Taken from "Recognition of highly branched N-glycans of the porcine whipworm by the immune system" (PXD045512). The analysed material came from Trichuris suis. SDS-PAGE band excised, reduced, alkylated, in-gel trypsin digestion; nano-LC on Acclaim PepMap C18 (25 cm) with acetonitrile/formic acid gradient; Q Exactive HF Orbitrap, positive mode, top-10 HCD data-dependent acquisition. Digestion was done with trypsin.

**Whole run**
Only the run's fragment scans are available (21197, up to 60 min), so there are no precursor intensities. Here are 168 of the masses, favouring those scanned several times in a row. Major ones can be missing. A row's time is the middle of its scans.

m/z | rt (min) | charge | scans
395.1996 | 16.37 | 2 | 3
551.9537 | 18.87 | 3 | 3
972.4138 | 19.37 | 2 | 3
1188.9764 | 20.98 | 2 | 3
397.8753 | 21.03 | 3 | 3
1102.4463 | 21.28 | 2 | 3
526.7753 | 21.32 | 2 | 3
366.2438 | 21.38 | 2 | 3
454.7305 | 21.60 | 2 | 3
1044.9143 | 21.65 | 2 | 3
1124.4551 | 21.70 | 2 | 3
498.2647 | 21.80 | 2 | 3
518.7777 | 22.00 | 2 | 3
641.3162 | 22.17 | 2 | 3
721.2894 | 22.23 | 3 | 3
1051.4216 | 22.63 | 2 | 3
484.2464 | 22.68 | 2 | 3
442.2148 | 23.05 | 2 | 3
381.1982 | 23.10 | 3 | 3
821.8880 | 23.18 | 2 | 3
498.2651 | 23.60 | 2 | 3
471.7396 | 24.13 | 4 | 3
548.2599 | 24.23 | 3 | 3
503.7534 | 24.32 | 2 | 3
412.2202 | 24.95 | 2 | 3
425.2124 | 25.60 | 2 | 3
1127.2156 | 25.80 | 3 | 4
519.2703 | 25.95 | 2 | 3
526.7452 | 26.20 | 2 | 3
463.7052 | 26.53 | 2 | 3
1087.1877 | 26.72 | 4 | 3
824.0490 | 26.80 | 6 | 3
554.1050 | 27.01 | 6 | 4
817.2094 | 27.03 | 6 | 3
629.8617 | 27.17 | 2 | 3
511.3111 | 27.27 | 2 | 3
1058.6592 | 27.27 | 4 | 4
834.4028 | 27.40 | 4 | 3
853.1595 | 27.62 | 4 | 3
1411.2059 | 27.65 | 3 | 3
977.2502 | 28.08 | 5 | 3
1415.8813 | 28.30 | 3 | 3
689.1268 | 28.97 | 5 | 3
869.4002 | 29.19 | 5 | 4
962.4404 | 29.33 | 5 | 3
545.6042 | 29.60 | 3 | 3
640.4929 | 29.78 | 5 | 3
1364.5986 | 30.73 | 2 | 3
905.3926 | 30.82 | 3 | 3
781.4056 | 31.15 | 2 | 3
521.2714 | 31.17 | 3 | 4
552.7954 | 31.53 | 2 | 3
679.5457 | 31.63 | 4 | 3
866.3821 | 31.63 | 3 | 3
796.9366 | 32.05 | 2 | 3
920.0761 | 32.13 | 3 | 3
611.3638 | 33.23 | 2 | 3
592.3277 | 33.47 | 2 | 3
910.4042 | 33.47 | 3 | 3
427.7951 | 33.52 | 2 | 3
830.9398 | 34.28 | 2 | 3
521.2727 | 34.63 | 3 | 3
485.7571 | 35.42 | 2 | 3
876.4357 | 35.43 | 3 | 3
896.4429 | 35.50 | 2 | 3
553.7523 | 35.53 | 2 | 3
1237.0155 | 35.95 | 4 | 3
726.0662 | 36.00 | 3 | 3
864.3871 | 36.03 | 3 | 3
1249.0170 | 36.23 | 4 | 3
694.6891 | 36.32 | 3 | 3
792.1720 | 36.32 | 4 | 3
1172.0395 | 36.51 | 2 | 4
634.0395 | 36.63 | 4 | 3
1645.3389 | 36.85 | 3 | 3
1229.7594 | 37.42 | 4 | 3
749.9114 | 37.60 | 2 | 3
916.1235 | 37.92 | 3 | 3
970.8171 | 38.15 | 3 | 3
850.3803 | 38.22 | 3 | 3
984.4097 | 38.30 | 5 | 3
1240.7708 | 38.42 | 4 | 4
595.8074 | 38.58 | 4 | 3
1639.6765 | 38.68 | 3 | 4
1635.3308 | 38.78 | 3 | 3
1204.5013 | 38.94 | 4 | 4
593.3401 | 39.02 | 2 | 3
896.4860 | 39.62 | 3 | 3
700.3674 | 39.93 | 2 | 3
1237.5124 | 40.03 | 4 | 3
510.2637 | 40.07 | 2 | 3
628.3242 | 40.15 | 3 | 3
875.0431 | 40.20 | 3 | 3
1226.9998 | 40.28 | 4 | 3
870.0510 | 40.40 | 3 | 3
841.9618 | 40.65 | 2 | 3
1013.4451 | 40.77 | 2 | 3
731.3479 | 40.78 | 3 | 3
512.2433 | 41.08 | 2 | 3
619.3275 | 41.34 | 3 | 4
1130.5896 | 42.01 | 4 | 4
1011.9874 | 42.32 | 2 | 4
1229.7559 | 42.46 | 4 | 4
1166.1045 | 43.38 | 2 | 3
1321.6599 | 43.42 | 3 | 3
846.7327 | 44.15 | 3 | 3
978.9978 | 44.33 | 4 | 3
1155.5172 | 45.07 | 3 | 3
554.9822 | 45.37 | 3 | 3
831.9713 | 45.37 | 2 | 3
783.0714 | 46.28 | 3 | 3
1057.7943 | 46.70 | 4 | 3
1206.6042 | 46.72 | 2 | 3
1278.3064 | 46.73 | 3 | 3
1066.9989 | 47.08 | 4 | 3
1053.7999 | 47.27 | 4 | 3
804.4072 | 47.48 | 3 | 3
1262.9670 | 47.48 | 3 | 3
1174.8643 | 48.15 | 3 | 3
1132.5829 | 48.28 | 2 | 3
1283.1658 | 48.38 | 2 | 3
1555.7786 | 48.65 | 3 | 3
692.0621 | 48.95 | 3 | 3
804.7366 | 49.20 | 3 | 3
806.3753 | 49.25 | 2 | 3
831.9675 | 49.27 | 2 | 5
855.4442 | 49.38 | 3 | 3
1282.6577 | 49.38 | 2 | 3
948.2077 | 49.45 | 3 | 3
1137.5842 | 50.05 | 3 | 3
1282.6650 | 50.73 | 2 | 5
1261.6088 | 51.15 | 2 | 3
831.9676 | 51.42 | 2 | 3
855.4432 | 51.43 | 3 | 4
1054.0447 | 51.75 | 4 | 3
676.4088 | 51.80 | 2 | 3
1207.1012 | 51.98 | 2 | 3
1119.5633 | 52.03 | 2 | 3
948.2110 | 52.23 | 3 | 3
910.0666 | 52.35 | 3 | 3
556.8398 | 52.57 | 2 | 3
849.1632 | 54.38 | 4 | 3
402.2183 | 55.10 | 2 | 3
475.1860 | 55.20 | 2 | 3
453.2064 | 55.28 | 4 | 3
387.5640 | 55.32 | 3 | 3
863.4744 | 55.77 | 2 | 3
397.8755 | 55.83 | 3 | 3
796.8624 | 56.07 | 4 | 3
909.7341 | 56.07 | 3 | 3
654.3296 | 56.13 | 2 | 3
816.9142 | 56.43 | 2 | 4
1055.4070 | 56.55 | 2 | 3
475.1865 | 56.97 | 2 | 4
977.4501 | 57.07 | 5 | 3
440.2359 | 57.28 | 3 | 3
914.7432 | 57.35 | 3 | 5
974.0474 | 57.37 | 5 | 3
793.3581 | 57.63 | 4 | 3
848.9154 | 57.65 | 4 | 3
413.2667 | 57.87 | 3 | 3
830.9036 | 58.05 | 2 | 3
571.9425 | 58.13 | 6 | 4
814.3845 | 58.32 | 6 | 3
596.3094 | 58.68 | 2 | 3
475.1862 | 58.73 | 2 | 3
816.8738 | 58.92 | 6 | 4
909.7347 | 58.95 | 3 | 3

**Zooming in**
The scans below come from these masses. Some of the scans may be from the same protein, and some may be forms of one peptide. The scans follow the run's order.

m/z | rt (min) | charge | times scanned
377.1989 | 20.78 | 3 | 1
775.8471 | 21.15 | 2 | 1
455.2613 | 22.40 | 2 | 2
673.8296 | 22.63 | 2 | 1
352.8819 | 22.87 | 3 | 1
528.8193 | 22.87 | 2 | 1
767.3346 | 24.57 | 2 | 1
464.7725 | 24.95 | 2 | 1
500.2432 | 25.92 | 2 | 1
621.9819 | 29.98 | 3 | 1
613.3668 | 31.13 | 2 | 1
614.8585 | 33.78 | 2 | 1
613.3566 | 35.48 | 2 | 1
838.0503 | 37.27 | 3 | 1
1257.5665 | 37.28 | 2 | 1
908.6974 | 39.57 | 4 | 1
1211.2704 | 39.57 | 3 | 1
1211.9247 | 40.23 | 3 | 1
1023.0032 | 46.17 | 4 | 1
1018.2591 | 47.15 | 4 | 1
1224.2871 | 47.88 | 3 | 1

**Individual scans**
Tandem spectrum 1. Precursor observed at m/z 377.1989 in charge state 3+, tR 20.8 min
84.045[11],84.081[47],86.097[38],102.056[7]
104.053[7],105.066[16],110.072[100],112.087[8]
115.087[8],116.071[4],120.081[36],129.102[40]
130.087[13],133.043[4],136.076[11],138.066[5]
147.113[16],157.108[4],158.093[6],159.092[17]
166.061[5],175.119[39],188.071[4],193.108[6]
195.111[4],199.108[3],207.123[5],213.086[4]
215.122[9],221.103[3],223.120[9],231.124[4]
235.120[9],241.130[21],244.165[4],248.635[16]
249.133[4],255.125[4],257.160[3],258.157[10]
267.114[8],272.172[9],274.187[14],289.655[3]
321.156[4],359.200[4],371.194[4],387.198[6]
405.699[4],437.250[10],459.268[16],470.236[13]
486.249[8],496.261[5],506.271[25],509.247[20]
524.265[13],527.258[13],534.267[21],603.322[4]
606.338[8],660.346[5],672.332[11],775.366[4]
Top candidate: RETHFGLNR (prob. 95%)
Ions assigned: 84.045 (Imm-E-H2O), 86.097 (Imm-L/I), 102.056 (Imm-E), 110.072 (Imm-H), 112.087 (Imm-R-NH3), 120.081 (Imm-F), 157.108 (y1-H2O), 158.093 (y1-NH3), 175.119 (y1), 258.157 (a2), 359.200 (a3), 371.194 (precursor-H2O^3), 387.198 (b3), 459.268 (y4), 496.261 (a4), 524.265 (b4), 606.338 (y5)

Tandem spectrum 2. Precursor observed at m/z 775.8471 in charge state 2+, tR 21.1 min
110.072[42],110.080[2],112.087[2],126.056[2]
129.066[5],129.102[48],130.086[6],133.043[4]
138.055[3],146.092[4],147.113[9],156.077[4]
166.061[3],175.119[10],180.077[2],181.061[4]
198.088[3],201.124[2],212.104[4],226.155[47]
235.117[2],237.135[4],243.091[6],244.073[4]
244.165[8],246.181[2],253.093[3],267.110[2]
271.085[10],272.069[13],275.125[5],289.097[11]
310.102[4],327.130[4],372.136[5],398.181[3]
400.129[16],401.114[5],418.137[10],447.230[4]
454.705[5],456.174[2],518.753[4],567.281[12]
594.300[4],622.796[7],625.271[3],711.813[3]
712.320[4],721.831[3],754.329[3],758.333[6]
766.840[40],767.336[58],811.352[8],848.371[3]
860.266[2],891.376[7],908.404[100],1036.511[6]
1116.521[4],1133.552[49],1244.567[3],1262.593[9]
Top candidate: QC[Carbamidomethyl]EPKPGC[Carbamidomethyl]FGTNR (prob. 99%)
Ions assigned: 112.087 (Imm-R-NH3), 133.043 (Imm-C(cam)), 175.119 (y1), 226.155 (internal-PK), 271.085 (b2-H2O), 272.069 (b2-NH3), 289.097 (b2), 400.129 (b3-H2O), 401.114 (b3-NH3), 418.137 (b3), 447.230 (y4), 454.705 (y8^2), 518.753 (y9^2), 567.281 (y10^2), 594.300 (y5), 622.796 (y11-H2O^2), 625.271 (b5-H2O), 711.813 (y12^2), 712.320 (y12^2 isotope), 754.329 (y6), 766.840 (precursor-H2O^2), 767.336 (precursor-NH3^2), 811.352 (y7), 891.376 (y8-NH3), 908.404 (y8), 1116.521 (y10-NH3), 1133.552 (y10), 1262.593 (y11)

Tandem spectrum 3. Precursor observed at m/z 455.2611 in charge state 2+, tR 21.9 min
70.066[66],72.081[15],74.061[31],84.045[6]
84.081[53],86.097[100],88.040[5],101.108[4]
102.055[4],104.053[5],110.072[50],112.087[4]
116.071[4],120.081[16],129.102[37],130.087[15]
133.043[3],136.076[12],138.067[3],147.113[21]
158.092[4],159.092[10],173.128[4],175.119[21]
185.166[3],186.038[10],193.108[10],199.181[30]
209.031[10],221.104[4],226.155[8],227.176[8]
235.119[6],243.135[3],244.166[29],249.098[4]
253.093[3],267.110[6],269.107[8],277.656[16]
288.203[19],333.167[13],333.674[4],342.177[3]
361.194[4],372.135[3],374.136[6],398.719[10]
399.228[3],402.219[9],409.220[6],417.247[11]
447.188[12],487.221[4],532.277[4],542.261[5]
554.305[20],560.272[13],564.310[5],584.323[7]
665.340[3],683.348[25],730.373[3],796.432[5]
Top candidate: LLEHEIR (prob. 99%)
Ions assigned: 84.045 (Imm-E-H2O), 86.097 (Imm-L/I), 102.055 (Imm-E), 110.072 (Imm-H), 112.087 (Imm-R-NH3), 158.092 (y1-NH3), 175.119 (y1), 199.181 (a2), 227.176 (b2), 243.135 (internal-LE), 249.098 (internal-EH-H2O), 267.110 (internal-EH), 277.656 (y4^2), 288.203 (y2), 342.177 (y5^2), 398.719 (y6^2), 417.247 (y3), 554.305 (y4), 665.340 (y5-H2O), 683.348 (y5), 796.432 (y6)

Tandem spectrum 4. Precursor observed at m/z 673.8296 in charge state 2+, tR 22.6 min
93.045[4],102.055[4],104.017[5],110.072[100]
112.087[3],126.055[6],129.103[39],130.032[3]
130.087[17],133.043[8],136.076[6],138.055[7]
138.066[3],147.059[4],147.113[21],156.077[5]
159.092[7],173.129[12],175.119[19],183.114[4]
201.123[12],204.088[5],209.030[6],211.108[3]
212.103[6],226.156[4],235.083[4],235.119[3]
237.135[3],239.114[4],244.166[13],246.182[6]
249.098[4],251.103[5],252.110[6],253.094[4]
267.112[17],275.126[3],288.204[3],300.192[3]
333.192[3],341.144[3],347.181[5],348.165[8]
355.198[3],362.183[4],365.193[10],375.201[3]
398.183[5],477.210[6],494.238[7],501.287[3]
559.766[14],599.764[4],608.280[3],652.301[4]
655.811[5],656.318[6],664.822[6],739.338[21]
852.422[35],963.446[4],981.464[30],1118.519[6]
Top candidate: LNHELSNYAER via the M+1 peak (prob. 99%)
Ions assigned: 102.055 (Imm-E), 110.072 (Imm-H), 112.087 (Imm-R-NH3), 136.076 (Imm-Y), 173.129 (internal-LS-CO), 175.119 (y1), 183.114 (internal-LS-H2O), 201.123 (internal-LS), 211.108 (b2-NH3), 239.114 (internal-HE-CO), 249.098 (internal-HE-H2O), 252.110 (internal-NH), 267.112 (internal-HE), 347.181 (b3-H2O), 348.165 (b3-NH3), 365.193 (b3), 375.201 (y3), 477.210 (b4-NH3), 494.238 (b4), 559.766 (y9^2), 608.280 (y10-NH3^2), 652.301 (y5), 664.822 (precursor-NH3^2), 739.338 (y6), 852.422 (y7), 963.446 (y8-H2O), 981.464 (y8), 1118.519 (y9)

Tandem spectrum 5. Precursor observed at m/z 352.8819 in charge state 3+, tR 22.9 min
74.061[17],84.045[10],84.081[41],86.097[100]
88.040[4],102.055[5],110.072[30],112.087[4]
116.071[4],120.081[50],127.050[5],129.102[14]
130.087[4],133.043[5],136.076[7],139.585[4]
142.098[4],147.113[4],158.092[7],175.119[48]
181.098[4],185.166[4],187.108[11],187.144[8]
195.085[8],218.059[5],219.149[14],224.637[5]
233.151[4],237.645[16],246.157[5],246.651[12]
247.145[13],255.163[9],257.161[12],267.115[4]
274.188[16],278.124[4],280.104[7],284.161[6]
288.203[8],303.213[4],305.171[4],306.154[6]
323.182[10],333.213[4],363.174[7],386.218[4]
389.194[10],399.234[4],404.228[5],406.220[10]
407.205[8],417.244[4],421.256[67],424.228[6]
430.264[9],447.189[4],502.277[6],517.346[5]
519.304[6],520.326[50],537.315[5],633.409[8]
Top candidate: KGHTLVFVR (prob. 99%)
Ions assigned: 74.061 (Imm-T), 84.081 (Imm-K-NH3), 86.097 (Imm-L/I), 110.072 (Imm-H), 112.087 (Imm-R-NH3), 120.081 (Imm-F), 158.092 (y1-NH3), 175.119 (y1), 219.149 (internal-VF-CO), 247.145 (internal-VF), 257.161 (y2-NH3), 274.188 (y2), 305.171 (b3-H2O), 306.154 (b3-NH3), 323.182 (b3), 404.228 (y3-NH3), 406.220 (b4-H2O), 407.205 (b4-NH3), 421.256 (y3), 424.228 (b4), 519.304 (b5-H2O), 520.326 (y4), 537.315 (b5), 633.409 (y5)

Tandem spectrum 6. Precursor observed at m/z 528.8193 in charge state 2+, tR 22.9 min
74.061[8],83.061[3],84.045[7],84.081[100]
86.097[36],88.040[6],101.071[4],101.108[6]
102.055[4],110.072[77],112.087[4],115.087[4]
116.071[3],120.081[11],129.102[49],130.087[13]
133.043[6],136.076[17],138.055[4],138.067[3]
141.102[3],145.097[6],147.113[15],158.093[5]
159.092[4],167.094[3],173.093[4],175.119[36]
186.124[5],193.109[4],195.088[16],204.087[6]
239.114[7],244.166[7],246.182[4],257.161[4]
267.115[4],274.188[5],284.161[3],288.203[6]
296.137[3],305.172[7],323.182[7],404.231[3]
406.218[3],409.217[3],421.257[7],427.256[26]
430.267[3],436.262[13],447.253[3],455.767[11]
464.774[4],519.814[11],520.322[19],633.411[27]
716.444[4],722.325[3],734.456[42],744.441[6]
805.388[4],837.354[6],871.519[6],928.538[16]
Same neutral mass as scan 5, in a different charge state and at about the same time. Shared peaks include that scan's b3, y1, y2, y3, y4 and y5.
Top candidate: KGHTLVFVR (prob. 99%)
Ions assigned: 74.061 (Imm-T), 84.081 (Imm-K-NH3), 86.097 (Imm-L/I), 101.108 (a1), 110.072 (Imm-H), 112.087 (Imm-R-NH3), 120.081 (Imm-F), 158.093 (y1-NH3), 167.094 (internal-GH-CO), 175.119 (y1), 186.124 (b2), 195.088 (internal-GH), 239.114 (internal-HT), 257.161 (y2-NH3), 274.188 (y2), 296.137 (internal-GHT), 305.172 (b3-H2O), 323.182 (b3), 404.231 (y3-NH3), 406.218 (b4-H2O), 409.217 (internal-GHTL), 421.257 (y3), 427.256 (y7-H2O^2), 436.262 (y7^2), 455.767 (y8-H2O^2), 464.774 (y8^2), 519.814 (precursor-H2O^2), 520.322 (y4), 633.411 (y5), 716.444 (y6-H2O), 734.456 (y6), 871.519 (y7), 928.538 (y8)

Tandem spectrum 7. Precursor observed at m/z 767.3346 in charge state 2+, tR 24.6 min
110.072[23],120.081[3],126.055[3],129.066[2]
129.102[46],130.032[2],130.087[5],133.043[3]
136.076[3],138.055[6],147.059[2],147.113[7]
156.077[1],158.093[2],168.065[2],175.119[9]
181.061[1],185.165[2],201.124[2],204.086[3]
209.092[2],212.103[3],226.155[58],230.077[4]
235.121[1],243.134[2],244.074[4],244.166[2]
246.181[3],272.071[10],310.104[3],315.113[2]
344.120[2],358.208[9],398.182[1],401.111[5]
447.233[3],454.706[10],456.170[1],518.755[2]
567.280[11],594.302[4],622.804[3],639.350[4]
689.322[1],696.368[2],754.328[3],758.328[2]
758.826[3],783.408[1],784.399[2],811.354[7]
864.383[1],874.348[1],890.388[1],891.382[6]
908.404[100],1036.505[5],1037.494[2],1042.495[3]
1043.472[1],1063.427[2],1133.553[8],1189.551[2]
Compared with scan 2, the neutral mass is about 17.02 Da lighter. Recurring here: that scan's y5, y6, y7, y8, y8^2, y9^2, y10 and y10^2. Shifted by that mass: that scan's b2 to 272.071, b3 to 401.111.
Top candidate: [Gln->pyro-Glu]-QC[Carbamidomethyl]EPKPGC[Carbamidomethyl]FGTNR (prob. 99%)
Ions assigned: 120.081 (Imm-F), 133.043 (Imm-C(cam)), 158.093 (y1-NH3), 175.119 (y1), 226.155 (internal-PK), 244.074 (a2), 272.071 (b2), 315.113 (internal-PGC[Carbamidomethyl]), 401.111 (b3), 447.233 (y4), 454.706 (y8^2), 518.755 (y9^2), 567.280 (y10^2), 594.302 (y5), 622.804 (y11-H2O^2), 754.328 (y6), 758.328 (precursor-H2O^2), 758.826 (precursor-NH3^2), 811.354 (y7), 890.388 (y8-H2O), 891.382 (y8-NH3), 908.404 (y8), 1036.505 (y9), 1133.553 (y10)
Apparently also in the isolation window: DNNFEESGPPSPGGK, 2+, precursor 766.34. Ions: 147.113 (y1), 230.077 (b2), 344.120 (b3), 358.208 (y4), 639.350 (y7), 696.368 (y8)

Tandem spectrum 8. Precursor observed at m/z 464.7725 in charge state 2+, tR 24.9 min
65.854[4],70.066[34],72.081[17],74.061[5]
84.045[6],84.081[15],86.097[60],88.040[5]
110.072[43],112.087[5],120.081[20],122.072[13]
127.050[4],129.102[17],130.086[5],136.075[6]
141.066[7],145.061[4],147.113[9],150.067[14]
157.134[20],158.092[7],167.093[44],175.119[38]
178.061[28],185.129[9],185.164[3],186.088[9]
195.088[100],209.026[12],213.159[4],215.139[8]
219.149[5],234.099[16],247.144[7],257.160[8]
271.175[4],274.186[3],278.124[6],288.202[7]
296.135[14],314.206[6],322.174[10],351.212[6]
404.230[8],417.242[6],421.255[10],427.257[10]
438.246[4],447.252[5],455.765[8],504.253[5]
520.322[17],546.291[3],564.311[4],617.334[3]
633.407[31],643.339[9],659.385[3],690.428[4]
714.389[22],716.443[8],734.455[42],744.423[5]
Against scan 5, this peptide measures about 128.09 Da lighter. Shared peaks include that scan's y1, y2, y3, y4 and y5. Moved by the same mass: scan 5's b3 to 195.088 (b2 here), b4 to 296.135 (b3 here).
Top candidate: GHTLVFVR (prob. 99%)
Ions assigned: 72.081 (Imm-V), 74.061 (Imm-T), 86.097 (Imm-L/I), 110.072 (Imm-H), 112.087 (Imm-R-NH3), 120.081 (Imm-F), 158.092 (y1-NH3), 167.093 (a2), 175.119 (y1), 185.164 (internal-LV-CO), 195.088 (b2), 213.159 (internal-LV), 215.139 (internal-TL), 219.149 (internal-VF-CO), 247.144 (internal-VF), 257.160 (y2-NH3), 274.186 (y2), 278.124 (b3-H2O), 296.135 (b3), 314.206 (internal-TLV), 404.230 (y3-NH3), 421.255 (y3), 427.257 (y7-H2O^2), 455.765 (precursor-H2O^2), 520.322 (y4), 633.407 (y5), 716.443 (y6-H2O), 734.455 (y6)

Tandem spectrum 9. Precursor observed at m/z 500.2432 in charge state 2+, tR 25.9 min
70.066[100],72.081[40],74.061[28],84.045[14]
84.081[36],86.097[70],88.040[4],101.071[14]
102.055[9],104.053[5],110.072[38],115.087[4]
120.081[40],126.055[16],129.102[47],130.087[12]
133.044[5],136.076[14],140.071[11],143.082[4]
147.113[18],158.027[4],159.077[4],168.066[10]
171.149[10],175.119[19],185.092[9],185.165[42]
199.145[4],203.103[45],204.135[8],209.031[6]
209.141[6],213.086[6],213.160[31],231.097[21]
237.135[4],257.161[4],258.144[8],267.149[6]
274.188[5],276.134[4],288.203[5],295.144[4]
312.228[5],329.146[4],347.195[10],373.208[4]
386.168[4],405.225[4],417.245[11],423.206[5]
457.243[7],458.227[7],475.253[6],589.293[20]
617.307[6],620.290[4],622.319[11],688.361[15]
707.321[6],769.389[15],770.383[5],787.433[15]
Top candidate: TEFFQAEK (prob. 90%)
Ions assigned: 74.061 (a1), 84.045 (Imm-E-H2O), 84.081 (Imm-K-NH3), 101.071 (Imm-Q), 102.055 (Imm-E), 120.081 (Imm-F), 129.102 (y1-H2O), 130.087 (y1-NH3), 147.113 (y1), 203.103 (a2), 213.086 (b2-H2O), 231.097 (b2), 258.144 (y2-H2O), 329.146 (internal-QAE), 347.195 (y3), 423.206 (internal-FFQ), 457.243 (y4-H2O), 458.227 (y4-NH3), 475.253 (y4), 622.319 (y5), 769.389 (y6)

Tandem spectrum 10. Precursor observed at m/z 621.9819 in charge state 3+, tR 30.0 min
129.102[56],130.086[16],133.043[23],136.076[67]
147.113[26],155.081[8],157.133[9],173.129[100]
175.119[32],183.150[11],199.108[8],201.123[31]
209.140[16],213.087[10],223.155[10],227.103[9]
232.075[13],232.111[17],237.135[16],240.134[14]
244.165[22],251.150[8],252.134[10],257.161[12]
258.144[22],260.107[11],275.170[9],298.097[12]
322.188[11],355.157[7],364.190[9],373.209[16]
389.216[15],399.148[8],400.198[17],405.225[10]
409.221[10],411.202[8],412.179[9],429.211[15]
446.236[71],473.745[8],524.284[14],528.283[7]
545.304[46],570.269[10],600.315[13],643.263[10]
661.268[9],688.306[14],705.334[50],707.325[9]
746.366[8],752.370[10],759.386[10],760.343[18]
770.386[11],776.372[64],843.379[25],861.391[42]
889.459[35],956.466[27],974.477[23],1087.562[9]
Top candidate: SLYVHC[Carbamidomethyl]TILAC[Carbamidomethyl]VGNQK via the M+1 peak (prob. 99%)
Ions assigned: 129.102 (y1-H2O), 130.086 (y1-NH3), 133.043 (Imm-C(cam)), 136.076 (Imm-Y), 147.113 (y1), 173.129 (a2), 201.123 (b2), 209.140 (internal-VH-CO), 232.075 (internal-AC[Carbamidomethyl]), 232.111 (internal-C[Carbamidomethyl]V-CO), 237.135 (internal-VH), 257.161 (y2-H2O), 258.144 (y2-NH3), 260.107 (internal-C[Carbamidomethyl]V), 275.170 (y2), 298.097 (internal-HC[Carbamidomethyl]), 364.190 (b3), 389.216 (y3), 400.198 (internal-YVH), 429.211 (y4-NH3), 446.236 (y4), 528.283 (y5-NH3), 545.304 (y5), 600.315 (b5), 688.306 (y6-NH3), 705.334 (y6), 760.343 (b6), 776.372 (y7), 843.379 (b7-H2O), 861.391 (b7), 889.459 (y8), 956.466 (b8-H2O), 974.477 (b8), 1087.562 (b9)

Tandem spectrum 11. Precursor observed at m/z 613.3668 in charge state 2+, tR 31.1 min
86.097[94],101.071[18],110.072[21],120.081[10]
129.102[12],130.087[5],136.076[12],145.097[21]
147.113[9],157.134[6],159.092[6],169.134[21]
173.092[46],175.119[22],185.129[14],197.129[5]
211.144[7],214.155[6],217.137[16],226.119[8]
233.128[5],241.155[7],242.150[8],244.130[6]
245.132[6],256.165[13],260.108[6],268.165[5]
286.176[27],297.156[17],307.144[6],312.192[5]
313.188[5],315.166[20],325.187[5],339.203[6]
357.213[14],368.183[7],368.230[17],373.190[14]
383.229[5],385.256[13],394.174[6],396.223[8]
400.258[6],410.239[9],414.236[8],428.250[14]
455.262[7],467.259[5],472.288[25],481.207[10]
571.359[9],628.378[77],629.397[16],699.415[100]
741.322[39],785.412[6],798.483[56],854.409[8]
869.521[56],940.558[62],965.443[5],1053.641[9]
Top candidate: TAIAAVAGVSPLR (prob. 99%)
Ions assigned: 86.097 (Imm-L/I), 145.097 (a2), 157.134 (internal-AI-CO), 173.092 (b2), 175.119 (y1), 185.129 (internal-AI), 211.144 (internal-PL), 226.119 (internal-GVS-H2O), 242.150 (internal-AAV), 244.130 (internal-GVS), 256.165 (internal-AIA), 268.165 (b3-H2O), 286.176 (b3), 313.188 (internal-AAVA), 315.166 (internal-AGVS), 339.203 (b4-H2O), 357.213 (b4), 368.230 (y3-NH3), 385.256 (y3), 400.258 (a5), 410.239 (b5-H2O), 428.250 (b5), 455.262 (y4-NH3), 472.288 (y4), 571.359 (y5), 628.378 (y6), 699.415 (y7), 798.483 (y8), 869.521 (y9), 940.558 (y10), 1053.641 (y11)

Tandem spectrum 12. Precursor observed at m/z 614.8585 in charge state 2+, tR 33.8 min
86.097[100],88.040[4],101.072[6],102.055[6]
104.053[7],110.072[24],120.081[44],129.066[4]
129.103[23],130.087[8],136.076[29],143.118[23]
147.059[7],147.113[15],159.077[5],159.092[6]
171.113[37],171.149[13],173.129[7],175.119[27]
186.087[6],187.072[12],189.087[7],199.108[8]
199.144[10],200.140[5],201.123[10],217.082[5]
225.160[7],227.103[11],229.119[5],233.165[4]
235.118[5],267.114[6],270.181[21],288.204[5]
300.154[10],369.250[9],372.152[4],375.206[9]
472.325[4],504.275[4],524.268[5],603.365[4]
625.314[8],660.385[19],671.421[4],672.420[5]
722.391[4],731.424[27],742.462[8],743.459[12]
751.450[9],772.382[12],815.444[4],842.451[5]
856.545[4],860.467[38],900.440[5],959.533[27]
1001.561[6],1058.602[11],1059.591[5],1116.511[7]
Top candidate: AVVVEAGMIALR (prob. 99%)
Ions assigned: 86.097 (Imm-L/I), 101.072 (internal-AG-CO), 102.055 (Imm-E), 104.053 (Imm-M), 129.066 (internal-AG), 143.118 (a2), 171.113 (b2), 171.149 (internal-VV-CO), 175.119 (y1), 199.144 (internal-VV), 201.123 (internal-VE-CO), 229.119 (internal-VE), 270.181 (b3), 288.204 (y2), 300.154 (internal-VEA), 369.250 (b4), 472.325 (y4), 603.365 (y5), 660.385 (y6), 731.424 (y7), 842.451 (y8-H2O), 860.467 (y8), 959.533 (y9), 1058.602 (y10)

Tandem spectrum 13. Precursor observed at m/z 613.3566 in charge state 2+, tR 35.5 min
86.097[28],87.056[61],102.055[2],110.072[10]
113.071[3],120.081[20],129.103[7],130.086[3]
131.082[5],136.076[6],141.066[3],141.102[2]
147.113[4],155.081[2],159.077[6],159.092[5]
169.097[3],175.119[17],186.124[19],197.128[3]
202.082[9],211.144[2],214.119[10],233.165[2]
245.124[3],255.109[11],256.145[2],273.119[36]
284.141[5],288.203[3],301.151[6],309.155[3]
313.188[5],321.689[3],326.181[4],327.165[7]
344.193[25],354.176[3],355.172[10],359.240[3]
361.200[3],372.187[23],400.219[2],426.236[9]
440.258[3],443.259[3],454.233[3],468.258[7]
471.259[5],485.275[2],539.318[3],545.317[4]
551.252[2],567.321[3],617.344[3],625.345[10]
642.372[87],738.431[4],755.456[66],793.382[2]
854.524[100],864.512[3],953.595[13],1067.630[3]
Top candidate: ASNVVLPWALR (prob. 99%)
Ions assigned: 86.097 (Imm-L/I), 87.056 (Imm-N), 131.082 (a2), 141.066 (b2-H2O), 159.077 (b2), 159.092 (Imm-W), 175.119 (y1), 186.124 (internal-NV-CO), 202.082 (internal-SN), 211.144 (internal-LP), 214.119 (internal-NV), 245.124 (a3), 255.109 (b3-H2O), 256.145 (internal-PW-CO), 273.119 (b3), 284.141 (internal-PW), 288.203 (y2), 301.151 (internal-SNV), 313.188 (internal-NVV), 321.689 (y5^2), 344.193 (a4), 354.176 (b4-H2O), 359.240 (y3), 372.187 (b4), 400.219 (internal-SNVV), 443.259 (a5), 454.233 (b5-NH3), 468.258 (internal-LPWA), 471.259 (b5), 545.317 (y4), 625.345 (y5-NH3), 642.372 (y5), 738.431 (y6-NH3), 755.456 (y6), 854.524 (y7), 953.595 (y8), 1067.630 (y9)

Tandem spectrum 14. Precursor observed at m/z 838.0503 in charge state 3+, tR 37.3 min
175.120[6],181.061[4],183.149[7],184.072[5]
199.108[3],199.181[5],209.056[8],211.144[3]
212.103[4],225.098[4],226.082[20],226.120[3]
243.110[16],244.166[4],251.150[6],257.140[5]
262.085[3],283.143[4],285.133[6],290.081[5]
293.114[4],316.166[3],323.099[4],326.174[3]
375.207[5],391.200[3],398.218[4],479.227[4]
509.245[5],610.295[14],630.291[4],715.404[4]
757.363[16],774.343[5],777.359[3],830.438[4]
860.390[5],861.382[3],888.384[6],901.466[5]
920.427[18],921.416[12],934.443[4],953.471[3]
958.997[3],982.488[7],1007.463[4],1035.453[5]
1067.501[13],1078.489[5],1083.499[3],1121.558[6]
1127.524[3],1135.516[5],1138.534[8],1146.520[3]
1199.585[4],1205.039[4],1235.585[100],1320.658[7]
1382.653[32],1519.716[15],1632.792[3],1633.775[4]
Top candidate: NQNGSSYELHFPAFYFTNYGR (prob. 99%)
Ions assigned: 175.120 (y1), 225.098 (b2-H2O), 226.082 (b2-NH3), 243.110 (b2), 251.150 (internal-LH), 257.140 (internal-HF-CO), 285.133 (internal-HF), 293.114 (internal-YE), 316.166 (internal-FPA), 398.218 (internal-LHF), 479.227 (internal-PAFY), 509.245 (y4), 610.295 (y5), 757.363 (y6), 920.427 (y7), 1067.501 (y8), 1078.489 (y18^2), 1135.516 (y19^2), 1138.534 (y9), 1235.585 (y10), 1382.653 (y11), 1519.716 (y12), 1632.792 (y13)

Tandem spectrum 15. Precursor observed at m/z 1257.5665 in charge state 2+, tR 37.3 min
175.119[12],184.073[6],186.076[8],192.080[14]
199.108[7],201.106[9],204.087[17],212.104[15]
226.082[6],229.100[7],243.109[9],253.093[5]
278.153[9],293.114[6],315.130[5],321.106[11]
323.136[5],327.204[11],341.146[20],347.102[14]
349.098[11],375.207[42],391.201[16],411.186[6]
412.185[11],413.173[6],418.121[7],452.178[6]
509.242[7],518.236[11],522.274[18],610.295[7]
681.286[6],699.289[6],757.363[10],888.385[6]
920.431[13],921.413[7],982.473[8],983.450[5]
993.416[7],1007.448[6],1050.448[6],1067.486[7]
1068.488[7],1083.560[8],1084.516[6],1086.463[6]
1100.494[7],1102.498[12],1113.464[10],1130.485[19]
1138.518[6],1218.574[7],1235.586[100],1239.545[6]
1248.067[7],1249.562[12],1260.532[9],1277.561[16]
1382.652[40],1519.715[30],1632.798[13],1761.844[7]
Top candidate: NQNGSSYELHFPAFYFTNYGR via the M+2 peak (prob. 99%)
Ions assigned: 175.119 (y1), 226.082 (b2-NH3), 243.109 (b2), 293.114 (internal-YE), 412.185 (internal-YFT), 509.242 (y4), 610.295 (y5), 757.363 (y6), 920.431 (y7), 1067.486 (y8), 1068.488 (y8 isotope), 1102.498 (a10), 1113.464 (b10-NH3), 1130.485 (b10), 1235.586 (y10), 1248.067 (precursor-NH3^2), 1249.562 (a11), 1260.532 (b11-NH3), 1277.561 (b11), 1382.652 (y11), 1519.715 (y12), 1632.798 (y13), 1761.844 (y14)

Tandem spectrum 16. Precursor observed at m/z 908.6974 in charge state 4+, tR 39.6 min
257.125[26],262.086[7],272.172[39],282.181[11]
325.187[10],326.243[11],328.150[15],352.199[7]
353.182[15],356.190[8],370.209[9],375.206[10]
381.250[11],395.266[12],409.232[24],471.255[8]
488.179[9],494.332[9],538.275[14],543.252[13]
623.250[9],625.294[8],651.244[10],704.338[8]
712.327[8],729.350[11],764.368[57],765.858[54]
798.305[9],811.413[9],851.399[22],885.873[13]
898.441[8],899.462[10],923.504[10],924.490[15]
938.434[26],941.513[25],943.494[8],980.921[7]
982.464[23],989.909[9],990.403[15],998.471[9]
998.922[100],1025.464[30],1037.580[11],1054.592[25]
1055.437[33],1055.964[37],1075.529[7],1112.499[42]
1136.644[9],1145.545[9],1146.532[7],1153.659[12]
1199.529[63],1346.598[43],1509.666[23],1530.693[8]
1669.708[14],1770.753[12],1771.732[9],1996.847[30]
Top candidate: LVLSVSNNNLVQQILPETC[Carbamidomethyl]YFSSSSSPEEHPR (prob. 99%)
Ions assigned: 257.125 (internal-QQ), 262.086 (internal-TC[Carbamidomethyl]), 272.172 (y2), 326.243 (b3), 328.150 (internal-PET), 356.190 (internal-VQQ), 370.209 (internal-QQI), 395.266 (b4-H2O), 409.232 (y3), 488.179 (internal-PETC[Carbamidomethyl]), 494.332 (b5-H2O), 538.275 (y4), 651.244 (internal-PETC[Carbamidomethyl]Y), 764.368 (y6), 851.399 (y7), 885.873 (y15^2), 923.504 (b9-H2O), 938.434 (y8), 941.513 (b9), 989.909 (y17-H2O^2), 990.403 (y17-NH3^2), 998.922 (y17^2), 1025.464 (y9), 1054.592 (b10), 1112.499 (y10), 1153.659 (b11), 1199.529 (y11), 1346.598 (y12), 1509.666 (y13), 1669.708 (y14), 1770.753 (y15), 1996.847 (y17)

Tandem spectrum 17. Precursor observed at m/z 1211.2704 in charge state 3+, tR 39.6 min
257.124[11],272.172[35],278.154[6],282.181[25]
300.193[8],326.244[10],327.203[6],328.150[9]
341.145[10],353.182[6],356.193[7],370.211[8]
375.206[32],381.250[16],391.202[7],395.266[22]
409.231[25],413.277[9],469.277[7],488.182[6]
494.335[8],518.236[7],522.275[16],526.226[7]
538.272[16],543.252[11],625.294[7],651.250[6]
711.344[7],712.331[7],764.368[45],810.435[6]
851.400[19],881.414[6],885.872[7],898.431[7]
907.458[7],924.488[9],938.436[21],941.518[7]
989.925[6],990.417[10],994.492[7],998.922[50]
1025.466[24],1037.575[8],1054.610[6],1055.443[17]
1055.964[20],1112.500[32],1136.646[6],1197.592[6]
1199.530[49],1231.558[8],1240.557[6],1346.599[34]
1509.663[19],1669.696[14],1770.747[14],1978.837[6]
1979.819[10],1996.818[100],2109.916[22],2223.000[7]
The same neutral mass as scan 16, at another charge and at about the same time. Shared peaks include scan 16's y11, y12, y13, y14, y15, y15^2, y17 and y17^2.
Top candidate: LVLSVSNNNLVQQILPETC[Carbamidomethyl]YFSSSSSPEEHPR (prob. 90%)
Ions assigned: 257.124 (internal-QQ), 272.172 (y2), 282.181 (internal-VLS-H2O), 300.193 (internal-VLS), 326.244 (b3), 327.203 (internal-NLV), 328.150 (internal-PET), 356.193 (internal-VQQ), 370.211 (internal-QQI), 395.266 (b4-H2O), 409.231 (y3), 413.277 (b4), 469.277 (internal-LVQQ), 488.182 (internal-PETC[Carbamidomethyl]), 494.335 (b5-H2O), 538.272 (y4), 651.250 (internal-PETC[Carbamidomethyl]Y), 764.368 (y6), 810.435 (b8-NH3), 851.400 (y7), 885.872 (y15^2), 924.488 (b9-NH3), 938.436 (y8), 941.518 (b9), 989.925 (y17-H2O^2), 990.417 (y17-NH3^2), 998.922 (y17^2), 1025.466 (y9), 1037.575 (b10-NH3), 1112.500 (y10), 1136.646 (b11-NH3), 1199.530 (y11), 1231.558 (y21-NH3^2), 1346.599 (y12), 1509.663 (y13), 1669.696 (y14), 1770.747 (y15), 1978.837 (y17-H2O), 1979.819 (y17-NH3), 1996.818 (y17), 2109.916 (y18), 2223.000 (y19)

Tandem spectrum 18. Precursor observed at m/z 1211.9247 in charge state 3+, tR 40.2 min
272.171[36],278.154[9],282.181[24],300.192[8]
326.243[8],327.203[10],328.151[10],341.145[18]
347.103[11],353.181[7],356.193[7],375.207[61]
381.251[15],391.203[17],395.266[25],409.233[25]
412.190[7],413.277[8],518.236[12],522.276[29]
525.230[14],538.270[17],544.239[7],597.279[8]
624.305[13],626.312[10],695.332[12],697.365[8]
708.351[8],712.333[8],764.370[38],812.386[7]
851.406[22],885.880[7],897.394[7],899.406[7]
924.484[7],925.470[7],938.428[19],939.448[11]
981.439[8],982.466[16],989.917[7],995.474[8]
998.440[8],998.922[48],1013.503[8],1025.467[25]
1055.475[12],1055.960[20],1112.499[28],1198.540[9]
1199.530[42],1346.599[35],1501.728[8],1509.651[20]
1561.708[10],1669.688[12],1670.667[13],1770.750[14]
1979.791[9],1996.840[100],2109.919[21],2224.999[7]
Top candidate: LVLSVSN[Deamidated]NNLVQQILPETC[Carbamidomethyl]YFSSSSSPEEHPR via the M+1 peak (prob. 30%); LVLSVSNNN[Deamidated]LVQQILPETC[Carbamidomethyl]YFSSSSSPEEHPR via the M+1 peak (prob. 25%); LVLSVSNN[Deamidated]NLVQQILPETC[Carbamidomethyl]YFSSSSSPEEHPR via the M+1 peak (prob. 20%); LVLSVSNNNLVQQILPETC[Carbamidomethyl]YFSSSSSPEEHPR via the M+2 peak (prob. 5%)
A deamidated peptide is hard to tell from a heavier isotope of the unmodified one.
Ions assigned for the leading candidate: 272.171 (y2), 282.181 (internal-VLS-H2O), 300.192 (internal-VLS), 326.243 (b3), 327.203 (internal-NLV), 328.151 (internal-PET), 356.193 (internal-VQQ), 395.266 (b4-H2O), 409.233 (y3), 413.277 (b4), 538.270 (y4), 697.365 (b7-NH3), 764.370 (y6), 851.406 (y7), 885.880 (y15^2), 924.484 (b9-H2O), 925.470 (b9-NH3), 938.428 (y8), 989.917 (y17-H2O^2), 998.922 (y17^2), 1025.467 (y9), 1055.475 (y18^2), 1112.499 (y10), 1199.530 (y11), 1346.599 (y12), 1509.651 (y13), 1669.688 (y14), 1770.750 (y15), 1979.791 (y17-NH3), 1996.840 (y17), 2109.919 (y18)

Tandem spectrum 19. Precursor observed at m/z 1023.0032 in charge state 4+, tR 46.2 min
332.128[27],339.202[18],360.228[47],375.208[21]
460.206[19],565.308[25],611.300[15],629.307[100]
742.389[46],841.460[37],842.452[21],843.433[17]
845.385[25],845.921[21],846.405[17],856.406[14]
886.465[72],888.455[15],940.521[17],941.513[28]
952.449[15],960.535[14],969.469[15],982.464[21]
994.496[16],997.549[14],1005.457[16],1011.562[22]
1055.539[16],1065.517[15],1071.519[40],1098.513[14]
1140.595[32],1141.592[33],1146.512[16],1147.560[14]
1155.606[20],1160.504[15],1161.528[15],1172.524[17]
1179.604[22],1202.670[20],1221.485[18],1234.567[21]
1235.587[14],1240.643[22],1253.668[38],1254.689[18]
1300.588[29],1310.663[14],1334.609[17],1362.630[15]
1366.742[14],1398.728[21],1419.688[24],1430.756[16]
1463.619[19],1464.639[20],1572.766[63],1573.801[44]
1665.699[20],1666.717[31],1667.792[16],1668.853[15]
Top candidate: AMEIDERPTEQYSDIGGLDTQIQELIEAVVLPM[Oxidation]THK via the M+3 peak (prob. 40%); AMEIDERPTEQYSDIGGLDTQ[Deamidated]IQELIEAVVLPM[Oxidation]THK via the M+2 peak (prob. 25%); AMEIDERPTEQYSDIGGLDTQIQ[Deamidated]ELIEAVVLPM[Oxidation]THK via the M+2 peak (prob. 20%)
A deamidated peptide is hard to tell from a heavier isotope of the unmodified one.
Ions assigned for the leading candidate: 332.128 (b3), 565.308 (y5-CH4SO), 611.300 (y5-H2O), 629.307 (y5), 742.389 (y6), 841.460 (y7), 845.385 (b7), 940.521 (y8), 1011.562 (y9), 1140.595 (y10), 1141.592 (y10 isotope), 1172.524 (b10), 1253.668 (y11), 1300.588 (b11), 1463.619 (b12), 1572.766 (y28^2), 1665.699 (b14)

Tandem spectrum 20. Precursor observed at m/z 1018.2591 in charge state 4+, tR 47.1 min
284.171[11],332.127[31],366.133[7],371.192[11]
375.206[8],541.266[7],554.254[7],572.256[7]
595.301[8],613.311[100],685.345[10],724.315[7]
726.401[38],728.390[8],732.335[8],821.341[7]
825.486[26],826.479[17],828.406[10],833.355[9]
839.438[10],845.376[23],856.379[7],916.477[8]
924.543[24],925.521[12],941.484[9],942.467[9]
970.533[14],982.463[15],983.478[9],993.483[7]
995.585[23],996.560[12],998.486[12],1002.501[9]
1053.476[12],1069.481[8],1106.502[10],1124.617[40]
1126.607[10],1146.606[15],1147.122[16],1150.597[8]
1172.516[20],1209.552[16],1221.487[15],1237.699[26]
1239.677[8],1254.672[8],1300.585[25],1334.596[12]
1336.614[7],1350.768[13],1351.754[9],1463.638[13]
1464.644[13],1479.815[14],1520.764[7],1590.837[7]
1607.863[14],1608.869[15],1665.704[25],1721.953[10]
Top candidate: AMEIDERPTEQYSDIGGLDTQIQELIEAVVLPMTHK (prob. 90%)
Ions assigned: 284.171 (y2), 332.127 (b3), 371.192 (internal-IQE), 595.301 (y5-H2O), 613.311 (y5), 726.401 (y6), 732.335 (b12^2), 833.355 (b14^2), 845.376 (b7), 924.543 (y8), 995.585 (y9), 1124.617 (y10), 1146.606 (y21^2), 1172.516 (b10), 1237.699 (y11), 1300.585 (b11), 1350.768 (y12), 1463.638 (b12), 1464.644 (b12 isotope), 1479.815 (y13), 1590.837 (y14-NH3), 1607.863 (y14), 1608.869 (y14 isotope), 1665.704 (b14)

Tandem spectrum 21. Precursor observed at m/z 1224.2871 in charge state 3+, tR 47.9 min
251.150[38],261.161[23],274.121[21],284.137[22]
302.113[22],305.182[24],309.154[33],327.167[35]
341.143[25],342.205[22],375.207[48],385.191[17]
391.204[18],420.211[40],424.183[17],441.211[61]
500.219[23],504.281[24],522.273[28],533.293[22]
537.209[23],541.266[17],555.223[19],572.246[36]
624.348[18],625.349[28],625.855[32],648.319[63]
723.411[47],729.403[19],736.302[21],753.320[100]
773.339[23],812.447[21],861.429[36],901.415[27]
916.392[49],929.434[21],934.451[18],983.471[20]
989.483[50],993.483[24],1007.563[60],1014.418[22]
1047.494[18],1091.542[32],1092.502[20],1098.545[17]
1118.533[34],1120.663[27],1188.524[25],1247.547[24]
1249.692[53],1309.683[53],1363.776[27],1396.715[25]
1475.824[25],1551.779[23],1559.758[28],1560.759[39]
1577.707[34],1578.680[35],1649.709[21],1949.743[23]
Top candidate: HLPYLVANVIELLDLDGFASDEQEGANVDLDASK (prob. 90%)
Ions assigned: 251.150 (b2), 305.182 (y3), 420.211 (y4), 504.281 (b9^2), 533.293 (y5), 624.348 (b5), 625.349 (b11^2), 625.855 (b11^2 isotope), 648.319 (y6), 723.411 (b6), 861.429 (y8), 989.483 (y10), 1007.563 (b9), 1118.533 (y11), 1120.663 (b10), 1249.692 (b11), 1560.759 (b29-H2O^2), 1577.707 (y15)

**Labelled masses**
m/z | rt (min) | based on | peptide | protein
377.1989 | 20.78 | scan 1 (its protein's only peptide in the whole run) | RETHFGLNR | Chitin-binding type-2 domain-containing protein (A0A085M2Y8) (rests on one peptide)
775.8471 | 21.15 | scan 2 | QC[Carbamidomethyl]EPKPGC[Carbamidomethyl]FGTNR | ZP domain-containing protein (A0A085M1J5)
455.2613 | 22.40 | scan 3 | LLEHEIR | AAA+ ATPase domain-containing protein (A0A085NPB7)
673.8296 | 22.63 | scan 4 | LNHELSNYAER via the M+1 peak | AAA+ ATPase domain-containing protein (A0A085NPB7)
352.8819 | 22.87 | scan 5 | KGHTLVFVR | ZP domain-containing protein (A0A085M1J5)
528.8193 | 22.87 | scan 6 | KGHTLVFVR | ZP domain-containing protein (A0A085M1J5)
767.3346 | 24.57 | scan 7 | [Gln->pyro-Glu]-QC[Carbamidomethyl]EPKPGC[Carbamidomethyl]FGTNR | ZP domain-containing protein (A0A085M1J5)
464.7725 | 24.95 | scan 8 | GHTLVFVR | ZP domain-containing protein (A0A085M1J5)
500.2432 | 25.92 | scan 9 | TEFFQAEK | Uncharacterized protein (A0A085NLL1)
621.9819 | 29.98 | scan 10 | SLYVHC[Carbamidomethyl]TILAC[Carbamidomethyl]VGNQK via the M+1 peak | ZP domain-containing protein (A0A085M1J5)
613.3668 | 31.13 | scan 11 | TAIAAVAGVSPLR | Uncharacterized protein (A0A085NLL1)
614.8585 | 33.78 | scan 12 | AVVVEAGMIALR | AAA+ ATPase domain-containing protein (A0A085NPB7)
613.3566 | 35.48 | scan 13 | ASNVVLPWALR | Uncharacterized protein (A0A085NLL1)
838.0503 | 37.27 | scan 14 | NQNGSSYELHFPAFYFTNYGR | ZP domain-containing protein (A0A085M1J5)
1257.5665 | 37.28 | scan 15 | NQNGSSYELHFPAFYFTNYGR via the M+2 peak | ZP domain-containing protein (A0A085M1J5)
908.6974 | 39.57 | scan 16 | LVLSVSNNNLVQQILPETC[Carbamidomethyl]YFSSSSSPEEHPR | ZP domain-containing protein (A0A085M1J5)
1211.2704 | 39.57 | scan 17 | LVLSVSNNNLVQQILPETC[Carbamidomethyl]YFSSSSSPEEHPR | ZP domain-containing protein (A0A085M1J5)
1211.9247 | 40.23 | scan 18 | LVLSVSN[Deamidated]NNLVQQILPETC[Carbamidomethyl]YFSSSSSPEEHPR via the M+1 peak (uncertain) | ZP domain-containing protein (A0A085M1J5)
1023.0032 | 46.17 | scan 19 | AMEIDERPTEQYSDIGGLDTQIQELIEAVVLPM[Oxidation]THK via the M+3 peak (uncertain) | AAA+ ATPase domain-containing protein (A0A085NPB7)
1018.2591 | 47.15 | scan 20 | AMEIDERPTEQYSDIGGLDTQIQELIEAVVLPMTHK | AAA+ ATPase domain-containing protein (A0A085NPB7)
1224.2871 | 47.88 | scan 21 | HLPYLVANVIELLDLDGFASDEQEGANVDLDASK | AAA+ ATPase domain-containing protein (A0A085NPB7)

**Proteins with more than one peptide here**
- Scans 2, 5, 6, 7, 8, 10, 14, 15, 16, 17 and 18: 6 peptides of ZP domain-containing protein (M513_07991, A0A085M1J5). These scans cover residues 274-314 and 335-384 of its 523 residues.
- Scans 3, 4, 12, 19, 20 and 21: 5 peptides of AAA+ ATPase domain-containing protein (M513_03563, A0A085NPB7). These scans cover residues 82-88, 97-107, 120-153, 209-244 and 433-444 of its 474 residues.
- Scans 9, 11 and 13: 3 peptides of Uncharacterized protein (M513_06914, A0A085NLL1). These scans cover residues 404-414, 494-506 and 536-543 of its 643 residues.